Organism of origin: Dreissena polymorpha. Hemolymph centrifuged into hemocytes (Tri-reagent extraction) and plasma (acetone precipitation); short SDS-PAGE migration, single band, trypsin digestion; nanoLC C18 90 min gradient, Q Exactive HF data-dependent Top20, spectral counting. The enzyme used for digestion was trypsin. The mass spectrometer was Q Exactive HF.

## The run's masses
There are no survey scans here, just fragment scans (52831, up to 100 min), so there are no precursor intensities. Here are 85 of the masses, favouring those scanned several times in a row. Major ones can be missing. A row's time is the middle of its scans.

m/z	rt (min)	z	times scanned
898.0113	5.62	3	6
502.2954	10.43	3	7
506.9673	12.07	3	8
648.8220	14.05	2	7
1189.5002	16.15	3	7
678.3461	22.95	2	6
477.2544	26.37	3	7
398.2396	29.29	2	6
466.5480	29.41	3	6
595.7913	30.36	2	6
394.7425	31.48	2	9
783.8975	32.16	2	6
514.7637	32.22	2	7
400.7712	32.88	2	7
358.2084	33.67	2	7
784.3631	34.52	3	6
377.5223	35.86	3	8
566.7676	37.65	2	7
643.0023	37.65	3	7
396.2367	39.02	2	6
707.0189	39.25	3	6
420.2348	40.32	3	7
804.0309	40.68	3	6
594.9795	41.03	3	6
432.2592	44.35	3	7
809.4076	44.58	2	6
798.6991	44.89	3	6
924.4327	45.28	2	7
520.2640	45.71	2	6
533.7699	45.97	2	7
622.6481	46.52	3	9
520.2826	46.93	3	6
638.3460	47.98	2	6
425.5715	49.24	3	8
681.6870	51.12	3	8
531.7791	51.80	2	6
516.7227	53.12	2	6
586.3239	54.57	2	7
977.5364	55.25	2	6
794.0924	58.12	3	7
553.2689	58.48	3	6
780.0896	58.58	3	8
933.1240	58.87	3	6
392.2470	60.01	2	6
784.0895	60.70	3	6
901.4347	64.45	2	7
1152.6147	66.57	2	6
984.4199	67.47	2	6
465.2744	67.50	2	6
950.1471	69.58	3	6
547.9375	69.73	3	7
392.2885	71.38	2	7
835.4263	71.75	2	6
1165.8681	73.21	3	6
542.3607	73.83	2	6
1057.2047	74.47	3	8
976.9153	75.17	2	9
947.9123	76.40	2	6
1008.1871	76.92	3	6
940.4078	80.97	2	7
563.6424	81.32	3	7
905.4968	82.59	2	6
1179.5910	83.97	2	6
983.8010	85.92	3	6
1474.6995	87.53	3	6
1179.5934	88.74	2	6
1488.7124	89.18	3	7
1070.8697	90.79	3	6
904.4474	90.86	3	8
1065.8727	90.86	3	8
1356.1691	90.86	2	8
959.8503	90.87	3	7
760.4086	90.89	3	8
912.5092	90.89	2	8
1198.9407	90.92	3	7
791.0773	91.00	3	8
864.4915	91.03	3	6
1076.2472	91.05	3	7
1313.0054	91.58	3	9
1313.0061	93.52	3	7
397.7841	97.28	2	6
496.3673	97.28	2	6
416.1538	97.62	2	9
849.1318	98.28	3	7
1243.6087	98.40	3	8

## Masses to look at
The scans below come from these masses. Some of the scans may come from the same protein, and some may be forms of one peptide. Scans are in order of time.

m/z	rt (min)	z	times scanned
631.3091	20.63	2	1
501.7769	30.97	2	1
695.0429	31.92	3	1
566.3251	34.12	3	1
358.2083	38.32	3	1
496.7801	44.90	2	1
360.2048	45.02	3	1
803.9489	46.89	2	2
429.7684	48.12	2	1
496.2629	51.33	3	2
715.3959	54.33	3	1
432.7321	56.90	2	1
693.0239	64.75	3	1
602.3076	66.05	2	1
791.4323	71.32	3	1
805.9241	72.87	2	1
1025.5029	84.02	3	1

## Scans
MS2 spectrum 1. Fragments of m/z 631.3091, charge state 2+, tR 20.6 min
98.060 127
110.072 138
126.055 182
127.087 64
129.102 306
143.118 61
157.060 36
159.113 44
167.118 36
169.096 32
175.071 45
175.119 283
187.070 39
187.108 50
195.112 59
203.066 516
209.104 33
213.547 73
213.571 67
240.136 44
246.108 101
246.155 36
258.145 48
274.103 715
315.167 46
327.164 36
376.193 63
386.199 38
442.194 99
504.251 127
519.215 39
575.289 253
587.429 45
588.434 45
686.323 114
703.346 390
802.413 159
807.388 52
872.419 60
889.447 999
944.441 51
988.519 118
Top hit: SDAVSVQAQSNR, secure, 99%
Source protein: DH domain-containing protein (DPMN_124233, A0A9D4JS03)
Peak identities: int(VS-CO) = 159.113, int(VS-H2O) = 169.096, a2 = 175.071, y1 = 175.119, int(DA) = 187.070, int(VS) = 187.108, b2 = 203.066, int(AVS-H2O) = 240.136, a3 = 246.108, int(AVS) = 258.145, b3 = 274.103, int(SVQ) = 315.167, y3 = 376.193, b5-H2O = 442.194, y4 = 504.251, y5 = 575.289, y6-NH3 = 686.323, y6 = 703.346, y7 = 802.413, y8-NH3 = 872.419, y8 = 889.447, y9 = 988.519

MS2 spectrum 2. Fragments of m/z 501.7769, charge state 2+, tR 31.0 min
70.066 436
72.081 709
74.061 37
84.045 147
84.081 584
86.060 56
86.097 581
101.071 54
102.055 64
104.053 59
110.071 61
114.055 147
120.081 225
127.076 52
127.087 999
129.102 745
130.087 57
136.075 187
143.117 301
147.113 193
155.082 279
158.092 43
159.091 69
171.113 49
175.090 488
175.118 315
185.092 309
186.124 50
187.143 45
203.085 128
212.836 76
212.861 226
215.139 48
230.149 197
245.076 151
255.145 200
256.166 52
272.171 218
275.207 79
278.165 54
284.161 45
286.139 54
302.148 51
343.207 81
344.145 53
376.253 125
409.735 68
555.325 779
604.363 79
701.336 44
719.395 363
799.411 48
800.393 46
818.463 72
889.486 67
Top hit: [+42.0106]-AAVDEVTKK, secure, 99%
Source protein: Ran-GTPase activating protein 1 C-terminal domain-containing protein (DPMN_103550, A0A9D4H9Z2)
Peak identities: immonium V = 72.081, immonium T = 74.061, immonium E-H2O = 84.045, immonium K-NH3 = 84.081, a1 = 86.060, immonium E = 102.055, b1 = 114.055, y1-H2O = 129.102, y1-NH3 = 130.087, y1 = 147.113, b2 = 185.092, a3 = 256.166, y2 = 275.207, b3 = 284.161, int(AVD) = 286.139, int(VDE) = 344.145, y3 = 376.253, y7++ = 409.735, y5 = 604.363, y6 = 719.395, y7 = 818.463, y8 = 889.486

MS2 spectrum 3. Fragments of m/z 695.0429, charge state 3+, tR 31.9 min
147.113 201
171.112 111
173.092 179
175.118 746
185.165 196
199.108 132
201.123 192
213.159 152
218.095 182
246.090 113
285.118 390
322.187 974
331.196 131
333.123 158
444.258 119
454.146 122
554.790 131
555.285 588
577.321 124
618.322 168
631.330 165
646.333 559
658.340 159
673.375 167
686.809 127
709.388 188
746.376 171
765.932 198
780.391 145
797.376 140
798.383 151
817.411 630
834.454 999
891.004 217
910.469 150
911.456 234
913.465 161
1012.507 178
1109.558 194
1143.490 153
Top hit: NSTIHLRPPHLAQTSSPAR, secure, 99%
Source protein: SAM domain-containing protein (DPMN_014139, A0A9D4S2F3)
Peak identities: y1 = 175.118, b3-H2O = 285.118, int(HLA) = 322.187, b10++ = 577.321, y6 = 618.322, y12++ = 631.330, y13++ = 709.388, y7 = 746.376, y14++ = 765.932, y8 = 817.411, y15++ = 834.454, y16++ = 891.004, b17-H2O++ = 910.469, y9-NH3 = 913.465

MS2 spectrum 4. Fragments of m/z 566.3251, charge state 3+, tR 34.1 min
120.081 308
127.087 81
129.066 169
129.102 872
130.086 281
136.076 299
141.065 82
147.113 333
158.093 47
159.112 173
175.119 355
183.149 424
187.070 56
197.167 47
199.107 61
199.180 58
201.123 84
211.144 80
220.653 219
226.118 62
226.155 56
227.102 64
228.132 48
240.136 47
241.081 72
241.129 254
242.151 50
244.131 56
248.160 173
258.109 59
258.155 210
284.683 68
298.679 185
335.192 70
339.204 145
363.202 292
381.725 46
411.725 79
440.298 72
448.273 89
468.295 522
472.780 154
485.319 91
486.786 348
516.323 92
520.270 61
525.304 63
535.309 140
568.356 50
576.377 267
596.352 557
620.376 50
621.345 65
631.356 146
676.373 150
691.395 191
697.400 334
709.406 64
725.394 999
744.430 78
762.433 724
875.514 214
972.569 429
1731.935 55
Top hit: TRPIQEPLADKLSTK, secure, 99%
Source protein: DH domain-containing protein (DPMN_124233, A0A9D4JS03)
Peak identities: y1-H2O = 129.102, y1-NH3 = 130.086, y1 = 147.113, int(PI-CO) = 183.149, int(AD) = 187.070, int(EP-CO) = 199.107, int(LS) = 201.123, int(PI) = 211.144, int(EP) = 227.102, b2-NH3 = 241.129, int(IQ) = 242.151, int(DK) = 244.131, y2 = 248.160, int(QE) = 258.109, b2 = 258.155, b5++ = 298.679, y3 = 335.192, int(PIQ) = 339.204, b6++ = 363.202, y7++ = 381.725, b7++ = 411.725, a4 = 440.298, y4 = 448.273, b4 = 468.295, y9++ = 486.786, int(PLADK) = 525.304, a5 = 568.356, y5 = 576.377, b5 = 596.352, y6 = 691.395, a6 = 697.400, b6 = 725.394, y7-H2O = 744.430, y7 = 762.433, y8 = 875.514, y9 = 972.569

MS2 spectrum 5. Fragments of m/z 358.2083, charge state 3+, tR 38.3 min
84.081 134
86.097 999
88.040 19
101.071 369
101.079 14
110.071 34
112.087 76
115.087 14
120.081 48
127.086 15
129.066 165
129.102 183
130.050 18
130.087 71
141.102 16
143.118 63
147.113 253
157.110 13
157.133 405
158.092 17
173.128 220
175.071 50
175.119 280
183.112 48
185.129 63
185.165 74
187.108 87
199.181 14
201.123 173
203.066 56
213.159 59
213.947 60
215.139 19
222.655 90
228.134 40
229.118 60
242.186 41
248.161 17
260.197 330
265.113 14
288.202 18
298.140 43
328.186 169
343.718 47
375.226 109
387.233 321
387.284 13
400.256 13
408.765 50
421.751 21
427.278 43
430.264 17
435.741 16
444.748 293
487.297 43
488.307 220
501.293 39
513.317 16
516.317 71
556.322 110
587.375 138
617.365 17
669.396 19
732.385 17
Top hit: ALRDAK[+43.0058]LDK, favoured, 80%; or ALRDAK[+43.0058]DLK, outside chance, 10%; or ALDSLELRR, outside chance, 10%
Source protein: Heat shock protein 70 (DPMN_095514, A0A9D4R3W3), if the peptide is right
Peak identities (top candidate): immonium K-NH3 = 84.081, immonium L/I = 86.097, immonium D = 88.040, immonium R-NH3 = 112.087, y1-H2O = 129.102, y1-NH3 = 130.087, y1 = 147.113, a2 = 157.133, b2 = 185.129, y3 = 375.226, y7-H2O++ = 435.741, y7++ = 444.748, y8++ = 501.293, y5 = 617.365, y6 = 732.385

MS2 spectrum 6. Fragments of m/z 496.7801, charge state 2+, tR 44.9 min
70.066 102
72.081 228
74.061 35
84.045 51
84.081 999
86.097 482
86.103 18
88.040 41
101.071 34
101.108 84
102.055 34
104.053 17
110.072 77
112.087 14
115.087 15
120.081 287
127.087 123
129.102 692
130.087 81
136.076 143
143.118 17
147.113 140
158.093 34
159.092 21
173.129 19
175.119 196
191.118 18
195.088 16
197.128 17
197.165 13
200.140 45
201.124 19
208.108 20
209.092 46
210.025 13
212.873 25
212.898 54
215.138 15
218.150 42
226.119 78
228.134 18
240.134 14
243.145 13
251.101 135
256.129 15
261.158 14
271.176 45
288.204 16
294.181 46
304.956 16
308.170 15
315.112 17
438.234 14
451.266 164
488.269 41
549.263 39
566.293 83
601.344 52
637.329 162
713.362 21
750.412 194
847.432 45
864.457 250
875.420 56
Top hit: KNLADYLR, probable, 85%; or KNIADYLR, outside chance, 10%
Source protein: Proteasome subunit beta (DPMN_022449, A0A9D4NQJ9)
Peak identities (top candidate): immonium K-NH3 = 84.081, immonium L/I = 86.097, immonium D = 88.040, a1 = 101.108, immonium R-NH3 = 112.087, immonium Y = 136.076, y1-NH3 = 158.093, y1 = 175.119, b2-NH3 = 226.119, b2 = 243.145, y2-NH3 = 271.176, y2 = 288.204, y3 = 451.266, prec-NH3++ = 488.269, y4-NH3 = 549.263, y4 = 566.293, y5 = 637.329, y6 = 750.412, y7-NH3 = 847.432, y7 = 864.457

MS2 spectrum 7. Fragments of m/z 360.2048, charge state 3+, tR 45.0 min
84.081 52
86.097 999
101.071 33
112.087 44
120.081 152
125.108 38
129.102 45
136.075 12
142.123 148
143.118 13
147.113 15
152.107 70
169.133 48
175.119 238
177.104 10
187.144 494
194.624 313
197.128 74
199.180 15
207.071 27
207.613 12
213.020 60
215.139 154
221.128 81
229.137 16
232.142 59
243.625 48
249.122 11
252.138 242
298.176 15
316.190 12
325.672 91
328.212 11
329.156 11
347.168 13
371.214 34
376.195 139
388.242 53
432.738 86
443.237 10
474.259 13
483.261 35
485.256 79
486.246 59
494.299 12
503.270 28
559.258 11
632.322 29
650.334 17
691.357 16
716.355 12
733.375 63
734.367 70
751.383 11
Top hit: LTITC[+57.0215]VMIK, uncertain, 40%; or LITTC[+57.0215]VMIK, outside chance, 20%; or ITISRMTTR, outside chance, 5%
Peak identities (top candidate): immonium K-NH3 = 84.081, immonium L/I = 86.097, y1-H2O = 129.102, y1 = 147.113, a2 = 187.144, b2-H2O = 197.128, b2 = 215.139, y5++ = 325.672, y6++ = 376.195, y7++ = 432.738, y8-H2O++ = 474.259, y8++ = 483.261, y5 = 650.334, y6-H2O = 733.375, y6 = 751.383

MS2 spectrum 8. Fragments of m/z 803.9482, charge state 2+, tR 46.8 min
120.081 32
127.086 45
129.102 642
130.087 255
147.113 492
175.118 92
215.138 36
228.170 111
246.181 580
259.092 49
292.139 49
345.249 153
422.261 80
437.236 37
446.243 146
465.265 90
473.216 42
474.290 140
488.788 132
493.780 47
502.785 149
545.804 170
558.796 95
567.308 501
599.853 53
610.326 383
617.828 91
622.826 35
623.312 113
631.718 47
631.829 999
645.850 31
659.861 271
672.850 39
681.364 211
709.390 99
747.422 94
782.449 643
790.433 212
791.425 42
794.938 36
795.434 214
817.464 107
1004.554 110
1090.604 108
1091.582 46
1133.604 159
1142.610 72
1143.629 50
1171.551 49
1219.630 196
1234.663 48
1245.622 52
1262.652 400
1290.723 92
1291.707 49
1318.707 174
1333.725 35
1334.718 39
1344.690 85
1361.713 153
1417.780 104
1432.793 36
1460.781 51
Top hit: no peptide assigned

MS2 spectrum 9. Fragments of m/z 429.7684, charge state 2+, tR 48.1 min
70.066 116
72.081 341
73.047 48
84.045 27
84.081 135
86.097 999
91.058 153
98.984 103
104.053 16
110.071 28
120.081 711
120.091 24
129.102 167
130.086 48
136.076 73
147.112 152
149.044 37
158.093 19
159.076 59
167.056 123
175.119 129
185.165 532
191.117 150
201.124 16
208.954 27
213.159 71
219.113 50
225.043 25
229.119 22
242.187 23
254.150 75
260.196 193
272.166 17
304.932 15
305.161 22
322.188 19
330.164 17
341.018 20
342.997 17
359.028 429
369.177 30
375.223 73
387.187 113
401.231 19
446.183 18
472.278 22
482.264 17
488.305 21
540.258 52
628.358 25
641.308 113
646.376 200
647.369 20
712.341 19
Top hit: LVGTIDLK, probable, 95%
Source protein: DUF4773 domain-containing protein (DPMN_036378, A0A9D4RLE8)
Peak identities: immonium V = 72.081, immonium K-NH3 = 84.081, immonium L/I = 86.097, y1-H2O = 129.102, y1-NH3 = 130.086, y1 = 147.112, int(GT) = 159.076, a2 = 185.165, int(ID-CO) = 201.124, b2 = 213.159, int(ID) = 229.119, a3 = 242.187, y2 = 260.196, int(TID) = 330.164, y3 = 375.223, int(GTID) = 387.187, y4 = 488.305, y6 = 646.376

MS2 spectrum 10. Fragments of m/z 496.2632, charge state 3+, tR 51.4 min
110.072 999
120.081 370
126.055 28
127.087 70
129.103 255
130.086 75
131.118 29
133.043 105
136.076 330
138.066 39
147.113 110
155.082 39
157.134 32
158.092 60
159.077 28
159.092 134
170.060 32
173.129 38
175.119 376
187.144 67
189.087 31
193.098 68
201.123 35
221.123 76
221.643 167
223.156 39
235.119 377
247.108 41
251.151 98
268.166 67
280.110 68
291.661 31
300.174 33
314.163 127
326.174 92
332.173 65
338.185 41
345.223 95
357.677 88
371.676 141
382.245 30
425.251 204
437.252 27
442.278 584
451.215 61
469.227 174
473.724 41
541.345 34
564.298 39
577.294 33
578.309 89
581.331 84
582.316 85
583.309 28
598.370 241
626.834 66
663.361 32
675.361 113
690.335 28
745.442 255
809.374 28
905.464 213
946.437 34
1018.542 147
Top hit: HPPHLC[+57.0215]FGVPGLR, secure, 99%
Source protein: DUF4773 domain-containing protein (DPMN_036378, A0A9D4RLE8)
Peak identities: immonium H = 110.072, immonium F = 120.081, int(PG-CO) = 127.087, immonium C(cam) = 133.043, int(PG) = 155.082, y1-NH3 = 158.092, y1 = 175.119, y4++ = 221.643, int(HL-CO) = 223.156, b2 = 235.119, int(HL) = 251.151, int(PGL) = 268.166, b5++ = 291.661, b3-H2O = 314.163, b3 = 332.173, y3 = 345.223, b6++ = 371.676, y4-NH3 = 425.251, y4 = 442.278, b4-H2O = 451.215, b4 = 469.227, b8++ = 473.724, y5 = 541.345, b5-H2O = 564.298, y10++ = 578.309, b5 = 582.316, y6 = 598.370, y11++ = 626.834, y12++ = 675.361, y7 = 745.442, y8 = 905.464, b8 = 946.437, y9 = 1018.542

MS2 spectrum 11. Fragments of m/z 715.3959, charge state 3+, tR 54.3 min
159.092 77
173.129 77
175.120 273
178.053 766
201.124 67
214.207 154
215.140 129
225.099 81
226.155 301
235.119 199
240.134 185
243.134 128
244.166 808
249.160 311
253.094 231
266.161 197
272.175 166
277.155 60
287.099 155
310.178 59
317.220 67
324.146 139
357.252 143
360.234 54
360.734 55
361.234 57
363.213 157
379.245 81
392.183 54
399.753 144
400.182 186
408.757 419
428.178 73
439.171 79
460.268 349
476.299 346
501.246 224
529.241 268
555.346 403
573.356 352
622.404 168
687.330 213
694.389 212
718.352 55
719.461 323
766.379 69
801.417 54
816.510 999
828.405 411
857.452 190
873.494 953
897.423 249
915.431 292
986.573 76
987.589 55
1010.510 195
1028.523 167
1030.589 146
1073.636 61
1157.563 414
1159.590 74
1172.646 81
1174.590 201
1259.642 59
Top hit: unidentified

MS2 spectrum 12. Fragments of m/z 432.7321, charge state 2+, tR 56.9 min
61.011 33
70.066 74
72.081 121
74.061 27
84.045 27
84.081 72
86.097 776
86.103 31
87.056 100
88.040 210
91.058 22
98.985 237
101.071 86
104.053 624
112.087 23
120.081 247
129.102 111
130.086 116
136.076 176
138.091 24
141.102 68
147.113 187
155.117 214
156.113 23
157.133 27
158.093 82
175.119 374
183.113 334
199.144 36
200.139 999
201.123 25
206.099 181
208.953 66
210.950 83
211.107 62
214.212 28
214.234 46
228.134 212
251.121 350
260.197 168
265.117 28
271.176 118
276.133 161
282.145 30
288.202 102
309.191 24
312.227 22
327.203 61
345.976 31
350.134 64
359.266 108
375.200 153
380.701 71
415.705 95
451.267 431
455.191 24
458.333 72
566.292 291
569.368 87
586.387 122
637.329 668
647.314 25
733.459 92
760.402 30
Compared with scan 6, the neutral mass is about 128.10 Da lighter. The peaks in common include that scan's y1, y2, y3, y4 and y5.
Top hit: NLADYLR, probable, 85%; or NIADYLR, outside chance, 10%
Source protein: Proteasome subunit beta (DPMN_022449, A0A9D4NQJ9)
Peak identities (top candidate): immonium L/I = 86.097, a1 = 87.056, immonium D = 88.040, immonium R-NH3 = 112.087, immonium Y = 136.076, y1-NH3 = 158.093, y1 = 175.119, a2 = 200.139, b2-NH3 = 211.107, b2 = 228.134, a3 = 271.176, b3-NH3 = 282.145, y2 = 288.202, int(ADY) = 350.134, y3 = 451.267, y4 = 566.292, y5 = 637.329
Probable co-eluting peptide: MFQVVLK/2 at m/z 432.75, with y1 = 147.113, y2 = 260.197, y3 = 359.266, y4 = 458.333, y5 = 586.387, y6 = 733.459

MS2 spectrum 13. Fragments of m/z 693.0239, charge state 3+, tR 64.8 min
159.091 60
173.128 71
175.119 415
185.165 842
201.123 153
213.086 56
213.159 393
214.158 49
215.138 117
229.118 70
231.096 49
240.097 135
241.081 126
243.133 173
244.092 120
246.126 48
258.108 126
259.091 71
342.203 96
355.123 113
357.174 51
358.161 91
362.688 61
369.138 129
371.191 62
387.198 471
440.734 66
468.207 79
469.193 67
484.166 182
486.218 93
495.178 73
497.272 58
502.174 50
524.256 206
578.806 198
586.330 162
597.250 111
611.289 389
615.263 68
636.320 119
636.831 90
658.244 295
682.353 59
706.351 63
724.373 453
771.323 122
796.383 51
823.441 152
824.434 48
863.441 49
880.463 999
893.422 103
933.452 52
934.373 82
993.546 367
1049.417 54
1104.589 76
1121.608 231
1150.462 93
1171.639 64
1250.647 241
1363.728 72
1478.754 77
Top hit: VLEEQDLEQIGVLSHPDR, secure, 99%
Source protein: SAM domain-containing protein (DPMN_014139, A0A9D4S2F3)
Peak identities: int(LS-CO) = 173.128, y1 = 175.119, a2 = 185.165, int(LS) = 201.123, int(PD) = 213.086, b2 = 213.159, int(LE-CO) = 215.138, int(DL) = 229.118, int(EE-CO) = 231.096, int(EQ-H2O) = 240.097, int(EE-H2O) = 241.081, int(LE) = 243.133, int(QD) = 244.092, int(EQ) = 258.108, int(EE) = 259.091, b3 = 342.203, int(QDL) = 357.174, int(DLE) = 358.161, y6++ = 362.688, int(LEQ) = 371.191, y3 = 387.198, y8++ = 440.734, int(EQDL) = 486.218, y9++ = 497.272, int(EEQD) = 502.174, y4 = 524.256, y5 = 611.289, y6 = 724.373, y7 = 823.441, y8-NH3 = 863.441, y8 = 880.463, y9 = 993.546, y10 = 1121.608, y11 = 1250.647, y12 = 1363.728, y13 = 1478.754

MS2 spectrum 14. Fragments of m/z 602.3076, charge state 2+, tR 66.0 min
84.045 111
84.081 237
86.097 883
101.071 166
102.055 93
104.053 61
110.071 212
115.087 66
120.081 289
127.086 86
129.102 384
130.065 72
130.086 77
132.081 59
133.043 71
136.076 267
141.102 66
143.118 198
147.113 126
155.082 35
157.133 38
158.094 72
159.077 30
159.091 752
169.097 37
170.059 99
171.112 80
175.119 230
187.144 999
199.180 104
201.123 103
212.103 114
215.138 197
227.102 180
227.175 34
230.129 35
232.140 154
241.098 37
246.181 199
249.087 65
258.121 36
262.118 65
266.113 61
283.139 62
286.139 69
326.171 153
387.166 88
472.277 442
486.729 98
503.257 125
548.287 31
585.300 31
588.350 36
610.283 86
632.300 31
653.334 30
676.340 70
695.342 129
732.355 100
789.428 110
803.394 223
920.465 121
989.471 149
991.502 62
Top hit: TLWAEMPEVK, secure, 99%
Source protein: DH domain-containing protein (DPMN_124233, A0A9D4JS03)
Peak identities: immonium E-H2O = 84.045, immonium K-NH3 = 84.081, immonium L/I = 86.097, immonium E = 102.055, immonium M = 104.053, y1-H2O = 129.102, y1-NH3 = 130.086, y1 = 147.113, immonium W = 159.091, a2 = 187.144, b2 = 215.138, int(PE) = 227.102, int(WA-CO) = 230.129, y2 = 246.181, int(WA) = 258.121, int(PEV) = 326.171, int(WAE) = 387.166, y4 = 472.277, y8-NH3++ = 486.729, y5-H2O = 585.300, y6 = 732.355, y7 = 803.394, y8 = 989.471

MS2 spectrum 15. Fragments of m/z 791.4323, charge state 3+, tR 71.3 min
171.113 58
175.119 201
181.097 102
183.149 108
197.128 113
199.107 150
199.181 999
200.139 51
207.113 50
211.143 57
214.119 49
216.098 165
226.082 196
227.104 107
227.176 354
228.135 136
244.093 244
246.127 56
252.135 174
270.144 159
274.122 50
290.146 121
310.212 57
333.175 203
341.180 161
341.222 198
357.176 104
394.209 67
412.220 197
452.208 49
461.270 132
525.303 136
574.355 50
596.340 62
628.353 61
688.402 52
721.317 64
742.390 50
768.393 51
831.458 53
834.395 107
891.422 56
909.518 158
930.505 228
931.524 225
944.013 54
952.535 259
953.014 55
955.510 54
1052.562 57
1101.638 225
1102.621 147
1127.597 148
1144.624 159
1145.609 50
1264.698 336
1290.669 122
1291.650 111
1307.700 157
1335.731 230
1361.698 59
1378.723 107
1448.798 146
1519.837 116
Top hit: none found

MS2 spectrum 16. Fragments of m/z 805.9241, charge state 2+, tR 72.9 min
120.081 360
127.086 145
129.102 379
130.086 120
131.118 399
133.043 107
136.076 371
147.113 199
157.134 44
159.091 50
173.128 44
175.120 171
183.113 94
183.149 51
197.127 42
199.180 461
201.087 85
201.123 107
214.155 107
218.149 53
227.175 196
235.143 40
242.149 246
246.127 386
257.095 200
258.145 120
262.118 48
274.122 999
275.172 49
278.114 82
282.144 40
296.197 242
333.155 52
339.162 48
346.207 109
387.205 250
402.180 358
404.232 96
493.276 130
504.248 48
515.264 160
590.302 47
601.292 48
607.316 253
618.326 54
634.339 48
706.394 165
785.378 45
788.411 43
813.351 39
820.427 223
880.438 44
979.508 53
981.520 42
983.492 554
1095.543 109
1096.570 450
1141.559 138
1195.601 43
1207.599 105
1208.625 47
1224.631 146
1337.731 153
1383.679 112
Top hit: IC[+57.0215]LQIYNVNFAQK, secure, 99%
Source protein: DUF4773 domain-containing protein (DPMN_036378, A0A9D4RLE8)
Peak identities: immonium F = 120.081, y1-H2O = 129.102, y1-NH3 = 130.086, immonium C(cam) = 133.043, immonium Y = 136.076, y1 = 147.113, int(LQ-CO) = 214.155, int(LQ) = 242.149, a2 = 246.127, y2-NH3 = 258.145, int(NF) = 262.118, b2 = 274.122, y2 = 275.172, int(YN) = 278.114, int(NFA) = 333.155, y3 = 346.207, b3 = 387.205, int(C[+57.0215]LQ) = 402.180, y4 = 493.276, b4 = 515.264, y5-NH3 = 590.302, y5 = 607.316, y6 = 706.394, y7 = 820.427, y8 = 983.492, y9 = 1096.570, y10-NH3 = 1207.599, y10 = 1224.631, y11 = 1337.731

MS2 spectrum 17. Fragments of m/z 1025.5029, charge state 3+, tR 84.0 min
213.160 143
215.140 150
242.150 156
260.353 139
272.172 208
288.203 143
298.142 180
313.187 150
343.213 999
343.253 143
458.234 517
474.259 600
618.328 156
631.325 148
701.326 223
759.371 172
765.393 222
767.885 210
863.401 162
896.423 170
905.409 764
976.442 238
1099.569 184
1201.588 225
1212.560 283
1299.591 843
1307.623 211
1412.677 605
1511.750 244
Top hit: unassigned

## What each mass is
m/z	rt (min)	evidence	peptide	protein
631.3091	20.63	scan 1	SDAVSVQAQSNR	DH domain-containing protein (A0A9D4JS03)
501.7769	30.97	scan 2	[+42.0106]-AAVDEVTKK	Ran-GTPase activating protein 1 C-terminal domain-containing protein (A0A9D4H9Z2)
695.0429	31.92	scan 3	NSTIHLRPPHLAQTSSPAR	SAM domain-containing protein (A0A9D4S2F3)
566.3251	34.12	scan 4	TRPIQEPLADKLSTK	DH domain-containing protein (A0A9D4JS03)
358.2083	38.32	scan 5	ALRDAK[+43.0058]LDK (uncertain)	Heat shock protein 70 (A0A9D4R3W3), if the peptide is right
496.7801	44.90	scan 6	KNLADYLR	Proteasome subunit beta (A0A9D4NQJ9)
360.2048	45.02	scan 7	LTITC[+57.0215]VMIK (only a guess)	-
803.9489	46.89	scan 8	not assigned	-
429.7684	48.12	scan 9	LVGTIDLK	DUF4773 domain-containing protein (A0A9D4RLE8)
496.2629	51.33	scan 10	HPPHLC[+57.0215]FGVPGLR	DUF4773 domain-containing protein (A0A9D4RLE8)
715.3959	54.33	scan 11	not assigned	-
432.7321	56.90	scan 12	NLADYLR	Proteasome subunit beta (A0A9D4NQJ9)
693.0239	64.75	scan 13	VLEEQDLEQIGVLSHPDR	SAM domain-containing protein (A0A9D4S2F3)
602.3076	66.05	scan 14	TLWAEMPEVK	DH domain-containing protein (A0A9D4JS03)
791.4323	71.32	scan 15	not assigned	-
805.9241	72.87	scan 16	IC[+57.0215]LQIYNVNFAQK	DUF4773 domain-containing protein (A0A9D4RLE8)
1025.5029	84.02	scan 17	not assigned	-

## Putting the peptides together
- Scans 1, 4 and 14: 3 peptides of DH domain-containing protein (DPMN_124233, A0A9D4JS03). These scans cover residues 216-230, 486-497 and 1252-1261 of its 1390 residues.
- Scans 3 and 13: 2 peptides of SAM domain-containing protein (DPMN_014139, A0A9D4S2F3). These scans cover residues 370-387 and 546-564 of its 616 residues.
- Scans 6 and 12: 2 peptides of Proteasome subunit beta (DPMN_022449, A0A9D4NQJ9). These scans cover residues 86-93 of its 201 residues.
- Scans 9, 10 and 16: 3 peptides of DUF4773 domain-containing protein (DPMN_036378, A0A9D4RLE8). These scans cover residues 159-171, 176-188 and 194-201 of its 267 residues.